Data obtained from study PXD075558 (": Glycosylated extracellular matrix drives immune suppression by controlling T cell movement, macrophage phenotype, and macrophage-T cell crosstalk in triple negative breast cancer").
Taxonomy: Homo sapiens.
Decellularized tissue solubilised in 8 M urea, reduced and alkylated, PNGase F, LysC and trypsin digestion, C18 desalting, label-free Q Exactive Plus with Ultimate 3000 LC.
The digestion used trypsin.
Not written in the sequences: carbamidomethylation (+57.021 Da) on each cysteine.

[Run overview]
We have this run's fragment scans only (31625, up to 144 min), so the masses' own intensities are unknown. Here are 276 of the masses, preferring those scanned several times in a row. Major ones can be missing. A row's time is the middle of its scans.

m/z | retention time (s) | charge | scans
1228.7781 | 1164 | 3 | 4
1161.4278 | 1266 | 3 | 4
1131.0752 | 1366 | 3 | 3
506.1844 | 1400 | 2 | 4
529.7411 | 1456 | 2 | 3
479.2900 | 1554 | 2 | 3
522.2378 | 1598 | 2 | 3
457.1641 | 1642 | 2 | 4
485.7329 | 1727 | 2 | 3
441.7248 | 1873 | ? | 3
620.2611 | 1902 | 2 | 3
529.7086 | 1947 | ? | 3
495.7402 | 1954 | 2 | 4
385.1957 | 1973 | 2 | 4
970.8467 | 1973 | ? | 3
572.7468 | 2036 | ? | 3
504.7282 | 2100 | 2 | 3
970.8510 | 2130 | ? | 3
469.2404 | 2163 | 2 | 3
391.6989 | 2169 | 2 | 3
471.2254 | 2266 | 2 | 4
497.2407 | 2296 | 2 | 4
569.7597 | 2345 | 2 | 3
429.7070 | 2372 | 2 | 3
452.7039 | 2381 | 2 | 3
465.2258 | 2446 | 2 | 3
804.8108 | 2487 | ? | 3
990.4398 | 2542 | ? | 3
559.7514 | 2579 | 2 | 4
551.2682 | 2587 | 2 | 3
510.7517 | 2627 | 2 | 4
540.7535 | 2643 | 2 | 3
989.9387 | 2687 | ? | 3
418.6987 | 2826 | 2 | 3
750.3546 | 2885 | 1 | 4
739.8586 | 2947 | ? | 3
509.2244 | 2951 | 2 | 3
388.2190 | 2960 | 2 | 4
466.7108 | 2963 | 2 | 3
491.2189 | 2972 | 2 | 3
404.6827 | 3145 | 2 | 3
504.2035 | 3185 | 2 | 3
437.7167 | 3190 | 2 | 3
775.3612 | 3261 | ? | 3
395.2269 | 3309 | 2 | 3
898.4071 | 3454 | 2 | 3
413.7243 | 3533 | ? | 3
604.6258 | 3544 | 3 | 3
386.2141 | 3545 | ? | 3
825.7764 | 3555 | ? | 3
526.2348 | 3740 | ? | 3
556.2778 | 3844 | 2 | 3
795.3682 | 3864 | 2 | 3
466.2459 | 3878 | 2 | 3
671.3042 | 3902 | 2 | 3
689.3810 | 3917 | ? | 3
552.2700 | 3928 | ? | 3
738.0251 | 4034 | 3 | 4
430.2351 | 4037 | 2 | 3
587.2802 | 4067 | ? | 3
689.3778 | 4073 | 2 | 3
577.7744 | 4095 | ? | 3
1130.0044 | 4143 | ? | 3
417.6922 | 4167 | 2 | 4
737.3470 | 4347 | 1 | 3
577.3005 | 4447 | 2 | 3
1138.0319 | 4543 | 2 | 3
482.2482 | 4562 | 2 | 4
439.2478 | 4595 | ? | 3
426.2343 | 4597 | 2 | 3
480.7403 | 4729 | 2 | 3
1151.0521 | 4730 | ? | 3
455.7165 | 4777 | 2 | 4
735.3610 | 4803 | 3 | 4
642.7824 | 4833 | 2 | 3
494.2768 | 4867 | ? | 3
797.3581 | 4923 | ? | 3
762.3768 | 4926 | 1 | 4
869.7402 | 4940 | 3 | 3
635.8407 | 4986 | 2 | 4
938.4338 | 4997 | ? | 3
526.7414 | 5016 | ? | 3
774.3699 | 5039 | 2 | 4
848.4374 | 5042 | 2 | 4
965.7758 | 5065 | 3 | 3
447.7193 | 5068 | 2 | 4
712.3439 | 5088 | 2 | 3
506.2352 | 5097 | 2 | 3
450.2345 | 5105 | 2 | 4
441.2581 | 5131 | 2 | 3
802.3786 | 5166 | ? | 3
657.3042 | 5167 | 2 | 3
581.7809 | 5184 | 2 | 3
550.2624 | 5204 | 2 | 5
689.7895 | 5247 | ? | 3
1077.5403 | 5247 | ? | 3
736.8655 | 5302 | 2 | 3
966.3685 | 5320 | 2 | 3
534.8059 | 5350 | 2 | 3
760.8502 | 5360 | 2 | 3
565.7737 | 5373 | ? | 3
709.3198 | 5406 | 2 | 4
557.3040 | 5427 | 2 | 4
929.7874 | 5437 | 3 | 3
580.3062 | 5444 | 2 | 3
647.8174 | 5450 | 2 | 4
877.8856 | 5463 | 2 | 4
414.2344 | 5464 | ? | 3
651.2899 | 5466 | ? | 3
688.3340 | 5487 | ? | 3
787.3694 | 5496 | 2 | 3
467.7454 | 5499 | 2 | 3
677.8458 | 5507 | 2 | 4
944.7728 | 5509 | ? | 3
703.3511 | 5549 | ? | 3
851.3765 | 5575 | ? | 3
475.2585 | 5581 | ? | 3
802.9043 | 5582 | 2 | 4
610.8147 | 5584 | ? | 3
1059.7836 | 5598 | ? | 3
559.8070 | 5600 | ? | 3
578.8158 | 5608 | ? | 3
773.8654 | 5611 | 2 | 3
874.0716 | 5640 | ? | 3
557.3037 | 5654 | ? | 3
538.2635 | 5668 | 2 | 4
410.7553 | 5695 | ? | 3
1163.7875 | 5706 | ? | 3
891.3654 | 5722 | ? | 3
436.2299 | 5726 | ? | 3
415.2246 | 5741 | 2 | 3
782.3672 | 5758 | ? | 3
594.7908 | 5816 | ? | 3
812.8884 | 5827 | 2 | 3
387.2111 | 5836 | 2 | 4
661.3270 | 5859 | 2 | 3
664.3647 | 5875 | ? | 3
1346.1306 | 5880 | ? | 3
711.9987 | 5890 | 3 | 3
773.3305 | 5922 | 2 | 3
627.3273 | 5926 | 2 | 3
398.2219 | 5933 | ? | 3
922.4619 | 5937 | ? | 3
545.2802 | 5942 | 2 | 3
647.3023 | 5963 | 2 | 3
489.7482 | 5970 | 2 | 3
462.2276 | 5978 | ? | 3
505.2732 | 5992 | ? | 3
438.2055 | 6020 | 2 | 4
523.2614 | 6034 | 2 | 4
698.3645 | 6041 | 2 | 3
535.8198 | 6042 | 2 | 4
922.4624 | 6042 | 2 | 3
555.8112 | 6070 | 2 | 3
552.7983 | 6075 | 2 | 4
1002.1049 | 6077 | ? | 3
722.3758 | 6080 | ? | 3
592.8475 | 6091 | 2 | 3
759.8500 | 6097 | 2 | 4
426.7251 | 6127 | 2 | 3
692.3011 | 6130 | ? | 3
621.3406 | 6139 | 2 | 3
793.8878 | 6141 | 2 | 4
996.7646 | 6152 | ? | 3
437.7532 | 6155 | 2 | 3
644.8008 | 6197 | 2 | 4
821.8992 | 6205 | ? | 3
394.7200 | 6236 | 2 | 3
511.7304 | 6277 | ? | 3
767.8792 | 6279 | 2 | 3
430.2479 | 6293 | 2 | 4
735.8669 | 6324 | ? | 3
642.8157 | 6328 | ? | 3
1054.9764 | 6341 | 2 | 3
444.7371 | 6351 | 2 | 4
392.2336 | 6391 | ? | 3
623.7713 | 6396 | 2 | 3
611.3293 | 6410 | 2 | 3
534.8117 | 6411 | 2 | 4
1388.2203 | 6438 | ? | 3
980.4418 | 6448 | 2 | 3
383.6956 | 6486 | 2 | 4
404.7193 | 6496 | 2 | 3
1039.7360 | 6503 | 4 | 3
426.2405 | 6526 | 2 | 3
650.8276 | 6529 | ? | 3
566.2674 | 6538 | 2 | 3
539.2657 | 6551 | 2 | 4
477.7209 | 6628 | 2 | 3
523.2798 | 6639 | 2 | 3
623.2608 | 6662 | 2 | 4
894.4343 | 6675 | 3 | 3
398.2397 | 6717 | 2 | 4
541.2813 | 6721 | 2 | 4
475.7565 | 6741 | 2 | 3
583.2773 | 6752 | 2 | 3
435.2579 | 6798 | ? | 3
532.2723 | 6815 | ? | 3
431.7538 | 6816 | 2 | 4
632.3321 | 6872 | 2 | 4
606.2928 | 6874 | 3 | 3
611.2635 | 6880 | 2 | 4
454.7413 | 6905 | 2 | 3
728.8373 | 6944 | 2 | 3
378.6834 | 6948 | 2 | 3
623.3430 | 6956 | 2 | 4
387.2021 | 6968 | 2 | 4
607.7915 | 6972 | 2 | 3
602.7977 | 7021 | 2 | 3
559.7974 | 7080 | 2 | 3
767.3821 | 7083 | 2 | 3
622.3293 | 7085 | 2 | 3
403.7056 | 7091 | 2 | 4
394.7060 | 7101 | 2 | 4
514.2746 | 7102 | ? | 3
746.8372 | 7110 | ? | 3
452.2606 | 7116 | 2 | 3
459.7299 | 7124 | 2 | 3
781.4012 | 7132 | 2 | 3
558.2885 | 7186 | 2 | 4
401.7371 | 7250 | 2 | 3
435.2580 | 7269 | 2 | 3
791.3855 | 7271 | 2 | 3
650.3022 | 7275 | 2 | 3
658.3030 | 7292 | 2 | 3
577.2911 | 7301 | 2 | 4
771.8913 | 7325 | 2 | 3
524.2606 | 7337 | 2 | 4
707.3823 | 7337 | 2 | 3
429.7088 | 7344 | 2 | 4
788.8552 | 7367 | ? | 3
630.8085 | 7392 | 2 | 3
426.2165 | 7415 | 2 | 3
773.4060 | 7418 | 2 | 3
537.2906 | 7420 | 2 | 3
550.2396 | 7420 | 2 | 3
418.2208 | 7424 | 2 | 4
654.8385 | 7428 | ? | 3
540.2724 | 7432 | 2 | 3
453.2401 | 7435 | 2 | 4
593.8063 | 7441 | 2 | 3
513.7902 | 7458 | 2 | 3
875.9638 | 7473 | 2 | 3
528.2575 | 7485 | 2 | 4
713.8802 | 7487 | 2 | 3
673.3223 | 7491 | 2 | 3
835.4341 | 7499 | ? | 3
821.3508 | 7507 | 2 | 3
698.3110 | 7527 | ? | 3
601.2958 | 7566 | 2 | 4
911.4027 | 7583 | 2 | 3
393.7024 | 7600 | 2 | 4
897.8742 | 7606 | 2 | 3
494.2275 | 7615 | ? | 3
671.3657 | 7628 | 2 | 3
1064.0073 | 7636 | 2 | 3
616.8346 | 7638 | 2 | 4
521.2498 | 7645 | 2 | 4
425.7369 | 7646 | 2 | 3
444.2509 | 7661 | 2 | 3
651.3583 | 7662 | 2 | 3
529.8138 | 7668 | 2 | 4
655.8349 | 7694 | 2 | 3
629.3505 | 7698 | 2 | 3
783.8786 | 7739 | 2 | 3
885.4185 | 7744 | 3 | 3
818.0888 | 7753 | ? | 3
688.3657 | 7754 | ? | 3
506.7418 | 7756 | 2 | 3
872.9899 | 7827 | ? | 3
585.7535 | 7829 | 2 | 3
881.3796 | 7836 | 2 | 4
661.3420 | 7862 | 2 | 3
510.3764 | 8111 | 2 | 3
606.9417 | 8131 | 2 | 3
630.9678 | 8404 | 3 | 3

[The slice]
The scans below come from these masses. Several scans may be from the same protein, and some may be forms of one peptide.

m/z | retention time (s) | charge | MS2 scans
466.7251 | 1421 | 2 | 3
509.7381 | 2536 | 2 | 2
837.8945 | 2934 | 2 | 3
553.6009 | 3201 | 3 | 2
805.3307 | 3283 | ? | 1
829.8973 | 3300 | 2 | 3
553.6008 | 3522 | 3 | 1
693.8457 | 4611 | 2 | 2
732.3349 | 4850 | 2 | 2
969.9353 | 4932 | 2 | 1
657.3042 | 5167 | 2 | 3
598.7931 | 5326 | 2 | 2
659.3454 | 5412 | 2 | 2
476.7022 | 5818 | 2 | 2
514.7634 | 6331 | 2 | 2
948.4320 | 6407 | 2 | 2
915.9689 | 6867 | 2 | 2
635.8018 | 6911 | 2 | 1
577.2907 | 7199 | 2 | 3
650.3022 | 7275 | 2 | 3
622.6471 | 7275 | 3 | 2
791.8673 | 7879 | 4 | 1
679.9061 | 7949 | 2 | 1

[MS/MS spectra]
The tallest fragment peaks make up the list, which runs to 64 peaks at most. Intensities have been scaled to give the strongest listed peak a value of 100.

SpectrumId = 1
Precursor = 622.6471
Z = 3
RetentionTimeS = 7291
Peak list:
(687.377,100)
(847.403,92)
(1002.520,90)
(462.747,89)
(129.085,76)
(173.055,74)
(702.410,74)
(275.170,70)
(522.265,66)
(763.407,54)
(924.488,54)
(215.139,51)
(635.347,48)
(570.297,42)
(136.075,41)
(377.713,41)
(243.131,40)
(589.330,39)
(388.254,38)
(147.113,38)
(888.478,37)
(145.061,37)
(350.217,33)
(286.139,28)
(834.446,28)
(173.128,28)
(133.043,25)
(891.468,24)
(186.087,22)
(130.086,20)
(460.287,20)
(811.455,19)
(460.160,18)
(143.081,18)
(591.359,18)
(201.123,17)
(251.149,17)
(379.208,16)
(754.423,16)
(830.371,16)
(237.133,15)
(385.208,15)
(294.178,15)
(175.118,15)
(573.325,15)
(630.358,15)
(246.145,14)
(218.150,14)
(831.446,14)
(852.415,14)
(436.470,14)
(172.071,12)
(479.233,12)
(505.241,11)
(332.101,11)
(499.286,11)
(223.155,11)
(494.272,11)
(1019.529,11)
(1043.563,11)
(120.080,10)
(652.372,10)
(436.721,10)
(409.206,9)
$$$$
Best match: [+43.0058]-EIVHIQAGQCGNQIGAK - 45% / [+43.0058]-EIVHLQAGQCGNQIGAK - 45%
The sequence fits with Ile and with Leu.
Fragment matches, assuming the first:
y1-NH3: 130.09
imm C(cam): 133.04
a1: 145.06
y1: 147.11
int(GN): 172.07
b1: 173.06
int(GQ): 186.09
y2-NH3: 201.12
y2: 218.15
int(HI-CO): 223.16
int(VH): 237.13
int(HI): 251.15
y3: 275.17
b2: 286.14
int(CGN): 332.10
int(IVH): 350.22
int(HIQ): 379.21
b3: 385.21
y4: 388.25
int(QCGN): 460.16
a4: 494.27
y5-NH3: 499.29
b4: 522.27
y6: 630.36
b5: 635.35
y7: 687.38
b6: 763.41
b7: 834.45
y8: 847.40
b8: 891.47
b9: 1019.53

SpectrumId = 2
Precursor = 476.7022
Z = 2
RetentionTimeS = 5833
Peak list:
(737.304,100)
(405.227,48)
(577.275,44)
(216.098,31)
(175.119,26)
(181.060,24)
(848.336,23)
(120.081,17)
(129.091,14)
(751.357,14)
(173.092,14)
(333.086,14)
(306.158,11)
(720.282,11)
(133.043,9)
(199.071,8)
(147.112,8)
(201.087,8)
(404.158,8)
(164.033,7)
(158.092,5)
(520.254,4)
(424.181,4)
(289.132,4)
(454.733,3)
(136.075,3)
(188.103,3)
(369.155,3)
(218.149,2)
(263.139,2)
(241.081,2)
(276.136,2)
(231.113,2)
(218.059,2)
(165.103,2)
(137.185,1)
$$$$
Best match: SQCGDVMR - 99%
Fragment matches:
imm C(cam): 133.04
y1-NH3: 158.09
y1: 175.12
a2: 188.10
b2-NH3: 199.07
b2: 216.10
int(CG): 218.06
y2-NH3: 289.13
y2: 306.16
int(CGD): 333.09
y6(2+): 369.16
y3: 405.23
y7-H2O(2+): 424.18
y4: 520.25
y5: 577.28
y6-NH3: 720.28
y6: 737.30
y7-NH3: 848.34

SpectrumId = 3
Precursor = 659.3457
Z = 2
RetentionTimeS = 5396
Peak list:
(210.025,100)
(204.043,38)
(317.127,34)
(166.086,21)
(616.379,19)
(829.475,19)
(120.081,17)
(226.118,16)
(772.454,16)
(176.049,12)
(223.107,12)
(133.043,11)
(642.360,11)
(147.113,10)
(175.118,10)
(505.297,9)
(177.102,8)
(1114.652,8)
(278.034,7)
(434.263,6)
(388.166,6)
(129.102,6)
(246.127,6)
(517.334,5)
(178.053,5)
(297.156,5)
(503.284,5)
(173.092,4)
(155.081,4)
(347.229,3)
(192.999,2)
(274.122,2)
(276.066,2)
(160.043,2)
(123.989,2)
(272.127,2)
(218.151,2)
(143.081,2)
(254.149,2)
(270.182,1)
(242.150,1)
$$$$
Best match: [+43.0058]-CLATGPGIASTVK - 90%
Fragment matches:
y1-H2O: 129.10
imm C(cam): 133.04
y1: 147.11
a1: 176.05
b1: 204.04
int(GIA): 242.15
b2: 317.13
y3: 347.23
b3: 388.17
y4: 434.26
y5: 505.30
y8: 772.45
y9: 829.48
y12: 1114.65

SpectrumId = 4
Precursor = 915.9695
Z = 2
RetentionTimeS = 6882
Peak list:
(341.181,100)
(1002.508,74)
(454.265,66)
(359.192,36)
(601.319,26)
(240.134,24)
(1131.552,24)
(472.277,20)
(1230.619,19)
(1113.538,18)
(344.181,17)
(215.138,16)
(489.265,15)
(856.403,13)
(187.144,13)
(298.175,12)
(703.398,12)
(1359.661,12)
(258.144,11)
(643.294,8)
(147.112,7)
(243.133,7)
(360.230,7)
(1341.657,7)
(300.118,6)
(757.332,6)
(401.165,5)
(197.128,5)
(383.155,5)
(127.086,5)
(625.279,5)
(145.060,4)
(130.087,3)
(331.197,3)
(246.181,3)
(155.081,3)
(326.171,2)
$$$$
Best match: [+43.0058]-TITLEVEPSDTIENVK - 90%
Fragment matches:
y1-NH3: 130.09
b1: 145.06
y1: 147.11
int(IT-CO): 187.14
int(IT-H2O): 197.13
int(IT): 215.14
b2-H2O: 240.13
int(LE): 243.13
y2: 246.18
b2: 258.14
int(PSD): 300.12
int(VEP): 326.17
a3: 331.20
b3-H2O: 341.18
int(TLE): 344.18
b3: 359.19
int(PSDT): 401.17
b4-H2O: 454.27
b4: 472.28
y4: 489.27
b5: 601.32
int(PSDTIE): 643.29
y6: 703.40
y9: 1002.51
y10-H2O: 1113.54
y10: 1131.55
y11: 1230.62
y12-H2O: 1341.66
y12: 1359.66

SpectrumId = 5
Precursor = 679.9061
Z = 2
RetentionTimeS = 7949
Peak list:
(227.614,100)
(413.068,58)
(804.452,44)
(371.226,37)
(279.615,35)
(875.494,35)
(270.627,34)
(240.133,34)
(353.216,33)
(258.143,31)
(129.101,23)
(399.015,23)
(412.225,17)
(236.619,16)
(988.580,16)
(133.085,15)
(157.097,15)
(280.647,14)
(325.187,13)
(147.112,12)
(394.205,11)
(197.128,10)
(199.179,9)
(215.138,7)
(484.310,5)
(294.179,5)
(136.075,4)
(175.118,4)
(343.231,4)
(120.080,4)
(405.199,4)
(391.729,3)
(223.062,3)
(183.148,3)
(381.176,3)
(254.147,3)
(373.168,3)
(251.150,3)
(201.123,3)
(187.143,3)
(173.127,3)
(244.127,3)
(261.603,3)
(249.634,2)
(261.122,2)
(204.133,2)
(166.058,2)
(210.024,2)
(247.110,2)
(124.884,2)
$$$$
Best match: [+43.0058]-LTLLAPLNSVFK - 90%
Fragment matches:
imm F: 120.08
a1: 129.10
y1: 147.11
b1: 157.10
int(TL-CO): 187.14
int(TL-H2O): 197.13
int(TL): 215.14
b2-H2O: 240.13
b2: 258.14
y2: 294.18
int(PLN): 325.19
a3: 343.23
b3-H2O: 353.22
b3: 371.23
b4: 484.31
y7: 804.45
y8: 875.49
y9: 988.58

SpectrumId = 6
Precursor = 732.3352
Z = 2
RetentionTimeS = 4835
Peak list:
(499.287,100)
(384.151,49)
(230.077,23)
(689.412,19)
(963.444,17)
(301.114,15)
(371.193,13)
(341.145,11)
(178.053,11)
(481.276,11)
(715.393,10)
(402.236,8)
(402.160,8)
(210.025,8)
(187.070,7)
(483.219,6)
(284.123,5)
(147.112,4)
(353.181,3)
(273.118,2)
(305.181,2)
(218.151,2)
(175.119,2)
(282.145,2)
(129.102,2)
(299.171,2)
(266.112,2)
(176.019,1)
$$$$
Best match: [+43.0058]-GEATVSFDDPPSAK - 90%
Fragment matches:
y1-H2O: 129.10
y1: 147.11
y2: 218.15
b2: 230.08
a3: 273.12
int(PPS): 282.15
b3: 301.11
y3: 305.18
int(PPSA): 353.18
b4-H2O: 384.15
b4: 402.16
y4: 402.24
y5-H2O: 481.28
b5-H2O: 483.22
y5: 499.29
y9: 963.44

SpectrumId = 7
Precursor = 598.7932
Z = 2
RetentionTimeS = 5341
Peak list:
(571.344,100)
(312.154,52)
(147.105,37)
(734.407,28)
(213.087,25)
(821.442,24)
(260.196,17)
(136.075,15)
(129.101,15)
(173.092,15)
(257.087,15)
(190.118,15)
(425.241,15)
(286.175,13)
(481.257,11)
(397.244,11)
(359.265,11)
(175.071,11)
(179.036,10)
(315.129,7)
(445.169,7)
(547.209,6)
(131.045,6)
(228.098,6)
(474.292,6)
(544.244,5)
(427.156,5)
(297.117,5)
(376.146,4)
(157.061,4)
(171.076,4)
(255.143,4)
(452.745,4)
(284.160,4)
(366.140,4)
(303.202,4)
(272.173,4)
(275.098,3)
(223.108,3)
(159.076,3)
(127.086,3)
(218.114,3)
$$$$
Best match: [+43.0058]-SSGTSYPDVLK - 75%
Fragment matches:
y1-H2O: 129.10
b1: 131.05
imm Y: 136.08
int(GT): 159.08
int(PD): 213.09
b3-H2O: 257.09
y2: 260.20
b3: 275.10
y5(2+): 286.18
int(PDV): 312.15
y3: 359.27
b4: 376.15
int(PDVL): 425.24
b5-H2O: 445.17
y8-H2O(2+): 452.75
y4: 474.29
y9-H2O(2+): 481.26
y5: 571.34
y6: 734.41
y7: 821.44

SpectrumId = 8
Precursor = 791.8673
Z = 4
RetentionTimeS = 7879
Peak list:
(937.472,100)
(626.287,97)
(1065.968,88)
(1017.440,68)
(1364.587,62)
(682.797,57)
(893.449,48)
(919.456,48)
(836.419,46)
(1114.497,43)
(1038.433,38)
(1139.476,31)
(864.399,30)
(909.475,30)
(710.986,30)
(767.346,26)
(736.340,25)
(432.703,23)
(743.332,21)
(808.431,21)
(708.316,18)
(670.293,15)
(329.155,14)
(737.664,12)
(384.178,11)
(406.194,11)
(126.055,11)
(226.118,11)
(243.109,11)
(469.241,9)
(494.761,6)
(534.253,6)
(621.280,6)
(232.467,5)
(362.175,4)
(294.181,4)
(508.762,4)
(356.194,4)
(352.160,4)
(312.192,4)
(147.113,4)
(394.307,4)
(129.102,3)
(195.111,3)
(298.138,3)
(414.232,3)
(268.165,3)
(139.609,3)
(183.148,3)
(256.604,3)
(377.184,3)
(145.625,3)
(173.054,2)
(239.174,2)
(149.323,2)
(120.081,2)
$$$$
Best match: [+43.0058]-ERPAEPLTPPPSYGHQPQTGSGESSGASGDK - 85%
Fragment matches:
y1-H2O: 129.10
y1: 147.11
b1: 173.05
int(PP): 195.11
int(QP): 226.12
int(PLT-H2O): 294.18
int(PAE): 298.14
int(PLT): 312.19
b2: 329.16
b6(2+): 362.18
y4: 406.19
b8(2+): 469.24
b9-H2O(2+): 508.76
y6: 534.25
y7: 621.28
b5: 626.29
int(PSYGHQ): 670.29
y15(2+): 682.80
y8: 708.32
y22(3+): 710.99
y23(3+): 743.33
a7: 808.43
b7: 836.42
a8: 909.48
b8-H2O: 919.46
b8: 937.47
y21(2+): 1017.44
y12: 1038.43
y22(2+): 1065.97
y23(2+): 1114.50
y13: 1139.48
y15: 1364.59

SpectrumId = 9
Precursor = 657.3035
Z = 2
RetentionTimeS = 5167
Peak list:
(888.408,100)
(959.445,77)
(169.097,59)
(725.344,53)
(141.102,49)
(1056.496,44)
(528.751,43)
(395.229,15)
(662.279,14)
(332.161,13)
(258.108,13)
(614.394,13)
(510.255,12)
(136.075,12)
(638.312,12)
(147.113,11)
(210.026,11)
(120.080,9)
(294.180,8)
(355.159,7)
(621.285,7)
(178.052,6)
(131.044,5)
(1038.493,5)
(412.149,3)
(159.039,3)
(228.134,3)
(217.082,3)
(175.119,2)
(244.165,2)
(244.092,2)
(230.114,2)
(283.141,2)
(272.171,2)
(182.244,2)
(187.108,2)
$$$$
Best match: [+43.0058]-DVPAYSQDTFK - 85%
Fragment matches:
imm F: 120.08
a1: 131.04
imm Y: 136.08
int(PA-CO): 141.10
y1: 147.11
b1: 159.04
int(PA): 169.10
int(DT): 217.08
a2: 230.11
int(QD): 244.09
b2: 258.11
y2: 294.18
int(PAY): 332.16
b3: 355.16
y3: 395.23
y4: 510.26
y9(2+): 528.75
y5-NH3: 621.29
y5: 638.31
int(PAYSQD): 662.28
y6: 725.34
y7: 888.41
y8: 959.45
y9-H2O: 1038.49
y9: 1056.50

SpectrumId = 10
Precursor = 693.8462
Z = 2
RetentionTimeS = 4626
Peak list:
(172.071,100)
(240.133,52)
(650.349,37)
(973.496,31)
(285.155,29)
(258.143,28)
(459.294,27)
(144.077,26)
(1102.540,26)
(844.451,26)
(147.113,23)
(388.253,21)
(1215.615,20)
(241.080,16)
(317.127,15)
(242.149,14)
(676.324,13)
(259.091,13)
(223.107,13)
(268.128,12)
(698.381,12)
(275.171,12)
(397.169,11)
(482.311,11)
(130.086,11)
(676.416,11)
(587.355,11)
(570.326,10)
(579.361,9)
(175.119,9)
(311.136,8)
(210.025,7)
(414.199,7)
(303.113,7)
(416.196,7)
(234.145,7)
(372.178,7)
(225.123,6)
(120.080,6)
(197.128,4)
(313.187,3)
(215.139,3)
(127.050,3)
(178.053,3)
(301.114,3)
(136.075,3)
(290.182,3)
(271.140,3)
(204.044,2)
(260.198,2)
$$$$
Best match: [+43.0058]-QLEEEQQALQK - 85%
Fragment matches:
y1-NH3: 130.09
a1: 144.08
y1: 147.11
b1: 172.07
int(EE-H2O): 241.08
int(LQ): 242.15
y2-NH3: 258.14
int(EE): 259.09
b2-NH3: 268.13
y2: 275.17
b2: 285.16
int(QAL): 313.19
int(LEE): 372.18
y3: 388.25
b3-NH3: 397.17
b3: 414.20
y4: 459.29
y5-NH3: 570.33
y5: 587.36
y6-NH3: 698.38
y7: 844.45
y8: 973.50
y9: 1102.54
y10: 1215.62

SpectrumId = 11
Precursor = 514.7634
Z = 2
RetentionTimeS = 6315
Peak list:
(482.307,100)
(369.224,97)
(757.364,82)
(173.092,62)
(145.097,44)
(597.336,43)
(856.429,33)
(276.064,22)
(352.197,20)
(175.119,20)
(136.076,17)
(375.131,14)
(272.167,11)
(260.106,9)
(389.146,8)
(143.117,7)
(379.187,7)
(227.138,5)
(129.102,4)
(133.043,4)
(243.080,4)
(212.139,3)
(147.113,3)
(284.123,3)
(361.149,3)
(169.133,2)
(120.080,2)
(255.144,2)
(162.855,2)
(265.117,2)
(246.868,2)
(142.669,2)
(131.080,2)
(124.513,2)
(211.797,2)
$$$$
Best match: TAVCDIPPR - 99%
Fragment matches:
imm C(cam): 133.04
a2: 145.10
b2: 173.09
y1: 175.12
y2-NH3: 255.14
int(VC): 260.11
y2: 272.17
int(CD): 276.06
y3-NH3: 352.20
y3: 369.22
int(VCD): 375.13
y6(2+): 379.19
int(CDI): 389.15
y4: 482.31
y5: 597.34
b7: 757.36
y7: 856.43

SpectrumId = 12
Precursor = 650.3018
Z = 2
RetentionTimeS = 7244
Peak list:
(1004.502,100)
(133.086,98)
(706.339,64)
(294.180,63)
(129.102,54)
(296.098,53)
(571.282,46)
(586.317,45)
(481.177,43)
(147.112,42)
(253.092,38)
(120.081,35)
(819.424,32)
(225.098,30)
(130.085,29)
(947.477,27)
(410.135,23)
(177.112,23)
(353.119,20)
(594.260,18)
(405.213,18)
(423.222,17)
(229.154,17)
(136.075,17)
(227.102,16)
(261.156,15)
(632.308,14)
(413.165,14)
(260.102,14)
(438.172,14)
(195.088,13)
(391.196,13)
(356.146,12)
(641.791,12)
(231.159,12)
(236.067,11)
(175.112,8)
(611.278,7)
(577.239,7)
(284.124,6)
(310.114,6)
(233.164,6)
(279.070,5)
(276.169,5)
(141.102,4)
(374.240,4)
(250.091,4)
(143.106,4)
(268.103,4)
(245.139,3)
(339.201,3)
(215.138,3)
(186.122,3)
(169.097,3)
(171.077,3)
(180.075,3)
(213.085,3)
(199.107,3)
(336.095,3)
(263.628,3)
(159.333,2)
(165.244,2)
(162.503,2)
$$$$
Best match: [+43.0058]-DHGGALGPEEFK - 85%
Fragment matches:
imm F: 120.08
y1-H2O: 129.10
y1-NH3: 130.09
y1: 147.11
int(HG): 195.09
int(PE-CO): 199.11
int(PE): 227.10
a2: 268.10
y2-H2O: 276.17
int(GPE): 284.12
y2: 294.18
b2: 296.10
int(ALGP): 339.20
b3: 353.12
int(PEE): 356.15
y3-H2O: 405.21
b4: 410.14
int(GPEE): 413.17
y3: 423.22
b5: 481.18
y11(2+): 571.28
b6: 594.26
precursor-NH3(2+): 641.79
y6: 706.34
y7: 819.42
y9: 947.48
y10: 1004.50

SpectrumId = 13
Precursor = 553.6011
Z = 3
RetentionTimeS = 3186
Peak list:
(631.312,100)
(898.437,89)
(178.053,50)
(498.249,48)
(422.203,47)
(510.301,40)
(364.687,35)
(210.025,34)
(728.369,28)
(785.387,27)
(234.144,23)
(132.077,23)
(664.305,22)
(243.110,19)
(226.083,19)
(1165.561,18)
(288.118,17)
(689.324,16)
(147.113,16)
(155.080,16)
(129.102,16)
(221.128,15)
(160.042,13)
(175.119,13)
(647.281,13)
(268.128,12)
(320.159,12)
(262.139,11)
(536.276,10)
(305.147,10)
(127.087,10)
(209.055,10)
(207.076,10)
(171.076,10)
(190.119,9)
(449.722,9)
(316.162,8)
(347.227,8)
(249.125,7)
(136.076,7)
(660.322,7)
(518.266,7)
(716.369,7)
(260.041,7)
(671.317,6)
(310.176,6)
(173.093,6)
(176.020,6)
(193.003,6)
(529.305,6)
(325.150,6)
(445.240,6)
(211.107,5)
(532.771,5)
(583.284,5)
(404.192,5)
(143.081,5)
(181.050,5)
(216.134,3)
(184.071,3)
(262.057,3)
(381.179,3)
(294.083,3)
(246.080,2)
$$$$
Best match: NQPGPP[+15.9949]GPP[+15.9949]GPP[+15.9949]GSAGAR - 75%
Fragment matches:
int(PG-CO): 127.09
int(P[+15.9949]G-CO): 143.08
int(PG): 155.08
int(P[+15.9949]G): 171.08
y1: 175.12
int(PP[+15.9949]): 211.11
b2-NH3: 226.08
b2: 243.11
int(GPP[+15.9949]): 268.13
y7(2+): 316.16
int(GPP[+15.9949]G): 325.15
y8(2+): 364.69
int(P[+15.9949]GPP[+15.9949]): 381.18
int(PGPP[+15.9949]G): 422.20
y10(2+): 449.72
y11(2+): 498.25
y6: 518.27
y13(2+): 583.28
y7: 631.31
b7-NH3: 647.28
y15(2+): 660.32
b7: 664.31
y8: 728.37
y9: 785.39
y10: 898.44
y13: 1165.56

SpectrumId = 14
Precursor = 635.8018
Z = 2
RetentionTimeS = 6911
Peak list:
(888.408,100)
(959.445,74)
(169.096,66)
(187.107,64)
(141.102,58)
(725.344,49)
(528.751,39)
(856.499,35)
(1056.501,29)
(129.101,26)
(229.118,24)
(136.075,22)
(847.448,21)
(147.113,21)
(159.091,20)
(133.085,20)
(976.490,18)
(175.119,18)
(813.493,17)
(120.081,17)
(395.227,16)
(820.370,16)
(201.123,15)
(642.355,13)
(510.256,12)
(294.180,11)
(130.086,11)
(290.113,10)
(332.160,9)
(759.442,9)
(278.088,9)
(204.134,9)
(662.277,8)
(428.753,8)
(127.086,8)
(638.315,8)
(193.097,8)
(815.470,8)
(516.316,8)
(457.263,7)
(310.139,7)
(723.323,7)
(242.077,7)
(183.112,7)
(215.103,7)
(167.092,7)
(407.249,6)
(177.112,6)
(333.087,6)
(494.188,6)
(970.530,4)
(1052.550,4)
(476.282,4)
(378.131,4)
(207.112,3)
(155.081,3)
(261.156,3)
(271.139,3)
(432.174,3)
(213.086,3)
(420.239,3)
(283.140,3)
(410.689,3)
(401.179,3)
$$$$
Compared with scan 9, the neutral mass is about 43.00 Da lighter. Shared peaks include scan 9's y3, y4, y5, y6, y7, y8, y9 and y9(2+). Moved by the same mass: scan 9's b2 to 215.10.
Best match: DVPAYSQDTFK - 99%
Fragment matches:
imm F: 120.08
y1-H2O: 129.10
y1-NH3: 130.09
imm Y: 136.08
int(PA-CO): 141.10
y1: 147.11
int(PA): 169.10
a2: 187.11
b2: 215.10
y2: 294.18
int(PAY): 332.16
y3: 395.23
int(SQDT): 432.17
int(YSQD): 494.19
y4: 510.26
y9(2+): 528.75
y5: 638.32
int(PAYSQD): 662.28
y6: 725.34
y7: 888.41
y8: 959.45
y9: 1056.50

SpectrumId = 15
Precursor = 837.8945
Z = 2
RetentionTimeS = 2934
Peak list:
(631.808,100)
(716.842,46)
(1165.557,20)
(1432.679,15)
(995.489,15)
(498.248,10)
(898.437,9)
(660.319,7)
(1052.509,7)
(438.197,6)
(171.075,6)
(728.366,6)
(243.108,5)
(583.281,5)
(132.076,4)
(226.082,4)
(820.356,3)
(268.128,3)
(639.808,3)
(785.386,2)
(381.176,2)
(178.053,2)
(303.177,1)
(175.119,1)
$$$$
Best match: NQP[+15.9949]GPP[+15.9949]GPP[+15.9949]GPP[+15.9949]GSAGAR - 70%
Fragment matches:
int(P[+15.9949]G): 171.08
y1: 175.12
b2-NH3: 226.08
b2: 243.11
int(P[+15.9949]GP): 268.13
y3: 303.18
int(P[+15.9949]GPP[+15.9949]): 381.18
int(P[+15.9949]GPP[+15.9949]G): 438.20
y11(2+): 498.25
y13(2+): 583.28
y14(2+): 631.81
y15(2+): 660.32
y16(2+): 716.84
y8: 728.37
y9: 785.39
y10: 898.44
y11: 995.49
y12: 1052.51
y13: 1165.56
y16: 1432.68

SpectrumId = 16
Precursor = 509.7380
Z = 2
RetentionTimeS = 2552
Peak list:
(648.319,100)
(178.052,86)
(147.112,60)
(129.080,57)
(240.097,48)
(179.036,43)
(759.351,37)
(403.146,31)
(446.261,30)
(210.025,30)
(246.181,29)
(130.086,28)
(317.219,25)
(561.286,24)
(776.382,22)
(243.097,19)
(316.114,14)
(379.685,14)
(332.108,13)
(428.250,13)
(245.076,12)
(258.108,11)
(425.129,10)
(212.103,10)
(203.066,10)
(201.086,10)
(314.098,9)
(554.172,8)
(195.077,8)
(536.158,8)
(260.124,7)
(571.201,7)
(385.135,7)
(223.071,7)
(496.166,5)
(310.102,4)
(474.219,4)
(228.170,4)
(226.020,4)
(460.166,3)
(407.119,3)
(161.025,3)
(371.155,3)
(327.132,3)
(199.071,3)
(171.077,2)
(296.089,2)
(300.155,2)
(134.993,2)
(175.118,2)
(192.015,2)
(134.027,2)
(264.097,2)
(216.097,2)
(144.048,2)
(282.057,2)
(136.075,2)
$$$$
Best match: [+42.0106]-AEQSDEAVK - 99%
Fragment matches:
y1-NH3: 130.09
y1: 147.11
int(EA): 201.09
int(SD): 203.07
int(QS): 216.10
y2-H2O: 228.17
int(EQ-H2O): 240.10
b2: 243.10
int(DE): 245.08
y2: 246.18
int(EQ): 258.11
int(EAV): 300.16
int(SDE-H2O): 314.10
int(DEA): 316.11
y3: 317.22
int(SDE): 332.11
b3: 371.16
y7-H2O(2+): 379.69
int(SDEA): 403.15
y4-H2O: 428.25
y4: 446.26
int(EQSD): 460.17
y5: 561.29
y6: 648.32
y7-NH3: 759.35
y7: 776.38

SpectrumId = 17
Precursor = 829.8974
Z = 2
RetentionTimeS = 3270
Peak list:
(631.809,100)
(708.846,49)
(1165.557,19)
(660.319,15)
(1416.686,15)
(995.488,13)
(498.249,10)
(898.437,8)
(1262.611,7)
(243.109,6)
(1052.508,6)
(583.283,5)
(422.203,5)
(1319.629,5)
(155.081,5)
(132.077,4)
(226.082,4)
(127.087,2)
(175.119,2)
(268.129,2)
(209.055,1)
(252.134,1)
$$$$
Best match: NQPGPP[+15.9949]GPP[+15.9949]GPP[+15.9949]GSAGAR - 35%
Fragment matches:
int(PG-CO): 127.09
int(PG): 155.08
y1: 175.12
b2-NH3: 226.08
b2: 243.11
int(PGP): 252.13
int(GPP[+15.9949]): 268.13
int(PGPP[+15.9949]G): 422.20
y11(2+): 498.25
y13(2+): 583.28
y14(2+): 631.81
y15(2+): 660.32
y16(2+): 708.85
y10: 898.44
y11: 995.49
y12: 1052.51
y13: 1165.56
y14: 1262.61
y15: 1319.63
y16: 1416.69

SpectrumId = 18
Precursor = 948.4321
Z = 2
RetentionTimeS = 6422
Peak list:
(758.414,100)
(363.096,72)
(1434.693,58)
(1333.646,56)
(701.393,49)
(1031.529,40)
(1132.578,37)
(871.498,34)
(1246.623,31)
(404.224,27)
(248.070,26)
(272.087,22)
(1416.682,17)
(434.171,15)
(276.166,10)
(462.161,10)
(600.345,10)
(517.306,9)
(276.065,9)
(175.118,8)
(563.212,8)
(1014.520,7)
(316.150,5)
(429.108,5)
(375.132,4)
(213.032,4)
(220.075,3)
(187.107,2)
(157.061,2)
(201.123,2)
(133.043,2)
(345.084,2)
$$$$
Best match: SCDVTSNTCLGPSIQTR - 99%
Fragment matches:
imm C(cam): 133.04
y1: 175.12
int(VT): 201.12
a2: 220.08
b2: 248.07
int(CD): 276.07
y2: 276.17
int(DVT): 316.15
b3-H2O: 345.08
b3: 363.10
int(CDV): 375.13
y3: 404.22
a4: 434.17
b4: 462.16
y4: 517.31
b5: 563.21
y6: 701.39
y7: 758.41
y8: 871.50
y9: 1031.53
y10: 1132.58
y11: 1246.62
y12: 1333.65
y13-H2O: 1416.68
y13: 1434.69

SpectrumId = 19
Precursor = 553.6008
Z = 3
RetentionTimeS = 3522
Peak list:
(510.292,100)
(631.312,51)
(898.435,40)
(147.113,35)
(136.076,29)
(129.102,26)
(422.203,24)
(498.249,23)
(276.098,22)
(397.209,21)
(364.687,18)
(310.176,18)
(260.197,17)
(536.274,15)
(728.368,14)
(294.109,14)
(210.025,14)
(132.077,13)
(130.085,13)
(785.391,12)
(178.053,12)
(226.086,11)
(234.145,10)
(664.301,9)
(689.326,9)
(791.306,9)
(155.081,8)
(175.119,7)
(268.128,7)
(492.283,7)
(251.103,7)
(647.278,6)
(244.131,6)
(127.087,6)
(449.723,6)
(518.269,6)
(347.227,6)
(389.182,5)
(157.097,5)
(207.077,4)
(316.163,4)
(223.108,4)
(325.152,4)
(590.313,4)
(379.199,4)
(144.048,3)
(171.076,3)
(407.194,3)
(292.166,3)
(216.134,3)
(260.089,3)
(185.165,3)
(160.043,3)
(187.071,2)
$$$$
Best match: NQP[+15.9949]GPPGPP[+15.9949]GPP[+15.9949]GSAGAR - 20% / NQPGPP[+15.9949]GPP[+15.9949]GPP[+15.9949]GSAGAR - 20%
The site of the modification is ambiguous.
Fragment matches, assuming the first:
y1: 175.12
b2-NH3: 226.09
int(P[+15.9949]GP): 268.13
y7(2+): 316.16
int(GPP[+15.9949]G): 325.15
y8(2+): 364.69
int(P[+15.9949]GPPG): 422.20
y10(2+): 449.72
y11(2+): 498.25
y6: 518.27
y7: 631.31
b7-NH3: 647.28
b7: 664.30
y8: 728.37
y9: 785.39
y10: 898.44

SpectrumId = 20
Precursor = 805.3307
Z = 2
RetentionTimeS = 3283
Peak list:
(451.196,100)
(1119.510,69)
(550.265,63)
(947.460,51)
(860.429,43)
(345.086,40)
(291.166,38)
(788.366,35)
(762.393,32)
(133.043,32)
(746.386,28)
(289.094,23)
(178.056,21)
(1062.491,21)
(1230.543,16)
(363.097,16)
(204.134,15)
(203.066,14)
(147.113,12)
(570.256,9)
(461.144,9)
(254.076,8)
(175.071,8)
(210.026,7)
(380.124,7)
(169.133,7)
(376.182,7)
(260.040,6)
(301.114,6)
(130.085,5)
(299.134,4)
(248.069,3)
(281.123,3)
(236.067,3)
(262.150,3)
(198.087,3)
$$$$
Best match: DSCQGDSGGPVVCSGK - 99%
Fragment matches:
y1-NH3: 130.09
imm C(cam): 133.04
y1: 147.11
a2: 175.07
b2: 203.07
y2: 204.13
int(SC): 248.07
int(CQ): 289.09
y3: 291.17
int(SGGP): 299.13
int(QGD): 301.11
b3-H2O: 345.09
b3: 363.10
y4: 451.20
int(CQGD): 461.14
y5: 550.27
y7: 746.39
y9: 860.43
y10: 947.46
y11: 1062.49
y12: 1119.51
y13-NH3: 1230.54

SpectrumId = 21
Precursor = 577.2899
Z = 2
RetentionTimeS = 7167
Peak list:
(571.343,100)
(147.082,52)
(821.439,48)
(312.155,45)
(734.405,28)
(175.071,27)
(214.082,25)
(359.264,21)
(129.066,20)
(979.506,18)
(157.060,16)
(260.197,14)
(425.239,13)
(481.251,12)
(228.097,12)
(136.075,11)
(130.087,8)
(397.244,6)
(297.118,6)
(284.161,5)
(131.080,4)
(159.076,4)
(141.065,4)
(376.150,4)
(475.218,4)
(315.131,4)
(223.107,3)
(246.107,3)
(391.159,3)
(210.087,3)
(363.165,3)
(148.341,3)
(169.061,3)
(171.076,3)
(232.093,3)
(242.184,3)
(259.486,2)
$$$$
Best match: SSGTSYPDVLK - 99%
Fragment matches:
y1-NH3: 130.09
int(GT-CO): 131.08
imm Y: 136.08
int(GT-H2O): 141.07
b2-H2O: 157.06
int(GT): 159.08
b2: 175.07
b3-H2O: 214.08
int(SGT-H2O): 228.10
b3: 232.09
y2-H2O: 242.18
int(SGT): 246.11
y2: 260.20
int(PDV): 312.16
b4-H2O: 315.13
y3: 359.26
int(YPD): 376.15
int(PDVL): 425.24
int(YPDV): 475.22
y9-H2O(2+): 481.25
y5: 571.34
y6: 734.41
y7: 821.44
y9: 979.51

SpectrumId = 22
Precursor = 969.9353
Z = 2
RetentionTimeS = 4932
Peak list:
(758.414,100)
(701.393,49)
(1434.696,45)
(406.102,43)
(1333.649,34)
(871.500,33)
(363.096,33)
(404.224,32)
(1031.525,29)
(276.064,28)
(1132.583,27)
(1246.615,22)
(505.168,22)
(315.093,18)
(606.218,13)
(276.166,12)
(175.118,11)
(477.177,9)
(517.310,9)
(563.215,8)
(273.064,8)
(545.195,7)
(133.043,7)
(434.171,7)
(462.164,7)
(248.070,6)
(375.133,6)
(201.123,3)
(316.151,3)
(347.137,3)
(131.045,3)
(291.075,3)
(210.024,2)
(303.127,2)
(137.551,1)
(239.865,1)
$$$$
Relative to scan 18, this peptide measures about 43.01 Da heavier. Recurring here: that scan's y6, y7, y8, y9, y10, y11, y12 and y13. Moved by the same mass: scan 18's b2 to 291.08, b3 to 406.10, b4 to 505.17, b5 to 606.22.
Best match: [+43.0058]-SCDVTSNTCLGPSIQTR - 90%
Fragment matches:
b1: 131.05
imm C(cam): 133.04
y1: 175.12
int(VT): 201.12
int(CD-CO): 248.07
b2-H2O: 273.06
int(CD): 276.06
y2: 276.17
b2: 291.08
int(TSN): 303.13
int(DVT): 316.15
int(CDV): 375.13
y3: 404.22
b3: 406.10
a4: 477.18
b4: 505.17
y4: 517.31
b5: 606.22
y6: 701.39
y7: 758.41
y8: 871.50
y9: 1031.53
y10: 1132.58
y11: 1246.62
y12: 1333.65
y13: 1434.70

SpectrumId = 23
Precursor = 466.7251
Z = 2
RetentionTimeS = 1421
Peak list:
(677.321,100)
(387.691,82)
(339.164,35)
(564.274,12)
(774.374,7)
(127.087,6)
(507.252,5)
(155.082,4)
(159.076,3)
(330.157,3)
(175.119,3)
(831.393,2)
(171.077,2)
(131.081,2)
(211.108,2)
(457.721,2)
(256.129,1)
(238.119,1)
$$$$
Best match: TGPP[+15.9949]GSTGSR - 90%
Fragment matches:
int(GP-CO): 127.09
a2: 131.08
int(GP): 155.08
b2: 159.08
int(P[+15.9949]G): 171.08
y1: 175.12
int(PP[+15.9949]): 211.11
b3-H2O: 238.12
b3: 256.13
y7-H2O(2+): 330.16
y7(2+): 339.16
y8(2+): 387.69
precursor-H2O(2+): 457.72
y5: 507.25
y6: 564.27
y7: 677.32
y8: 774.37
y9: 831.39

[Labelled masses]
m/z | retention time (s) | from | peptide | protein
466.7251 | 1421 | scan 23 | TGPP[+15.9949]GSTGSR | COL12A1
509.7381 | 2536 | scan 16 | [+42.0106]-AEQSDEAVK | CYB5A
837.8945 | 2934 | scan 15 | NQP[+15.9949]GPP[+15.9949]GPP[+15.9949]GPP[+15.9949]GSAGAR (uncertain) | COL12A1, if the peptide is right
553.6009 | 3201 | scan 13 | NQPGPP[+15.9949]GPP[+15.9949]GPP[+15.9949]GSAGAR (uncertain) | COL12A1, if the peptide is right
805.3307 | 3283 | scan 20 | DSCQGDSGGPVVCSGK | PRSS1 of Bos taurus, a contaminant
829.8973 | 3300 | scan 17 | NQPGPP[+15.9949]GPP[+15.9949]GPP[+15.9949]GSAGAR (only a guess) | COL12A1, if the peptide is right
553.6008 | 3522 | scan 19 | NQP[+15.9949]GPPGPP[+15.9949]GPP[+15.9949]GSAGAR (only a guess) | COL12A1, if the peptide is right
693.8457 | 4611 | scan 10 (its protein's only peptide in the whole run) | [+43.0058]-QLEEEQQALQK | TPM2 (rests on one peptide)
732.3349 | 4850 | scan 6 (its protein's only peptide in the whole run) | [+43.0058]-GEATVSFDDPPSAK | FUS (or a close relative) (rests on one peptide)
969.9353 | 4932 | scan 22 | [+43.0058]-SCDVTSNTCLGPSIQTR | THBS2
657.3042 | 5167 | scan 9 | [+43.0058]-DVPAYSQDTFK | RPN1
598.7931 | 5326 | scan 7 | [+43.0058]-SSGTSYPDVLK (uncertain) | PRSS1 of Bos taurus, a contaminant, if the peptide is right
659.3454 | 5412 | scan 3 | [+43.0058]-CLATGPGIASTVK | FLNB
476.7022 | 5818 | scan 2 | SQCGDVMR | MYL6 (or a close relative)
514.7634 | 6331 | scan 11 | TAVCDIPPR | TUBB (or a close relative)
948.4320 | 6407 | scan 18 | SCDVTSNTCLGPSIQTR | THBS2
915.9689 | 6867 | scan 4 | [+43.0058]-TITLEVEPSDTIENVK | UBA52 (or a close relative)
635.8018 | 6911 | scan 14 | DVPAYSQDTFK | RPN1
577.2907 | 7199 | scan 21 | SSGTSYPDVLK | PRSS1 of Bos taurus, a contaminant
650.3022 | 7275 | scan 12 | [+43.0058]-DHGGALGPEEFK | ACTN4
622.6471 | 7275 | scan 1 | [+43.0058]-EIVHIQAGQCGNQIGAK (I or L uncertain) | TUBB (or a close relative)
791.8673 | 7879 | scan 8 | [+43.0058]-ERPAEPLTPPPSYGHQPQTGSGESSGASGDK | TGFB1I1
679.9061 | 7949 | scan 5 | [+43.0058]-LTLLAPLNSVFK | TGFBI

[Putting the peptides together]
- Scans 1 and 11: 2 peptides of Tubulin beta chain (TUBB, P07437). These scans cover residues 3-19 and 351-359 of its 444 residues. Each could also come from a close relative.
- Scans 20 and 21: 2 peptides of Serine protease 1 (PRSS1, P00760, Bos taurus), a common contaminant. These scans cover residues 149-159 and 194-209 of its 246 residues. Scan 7 may belong here too.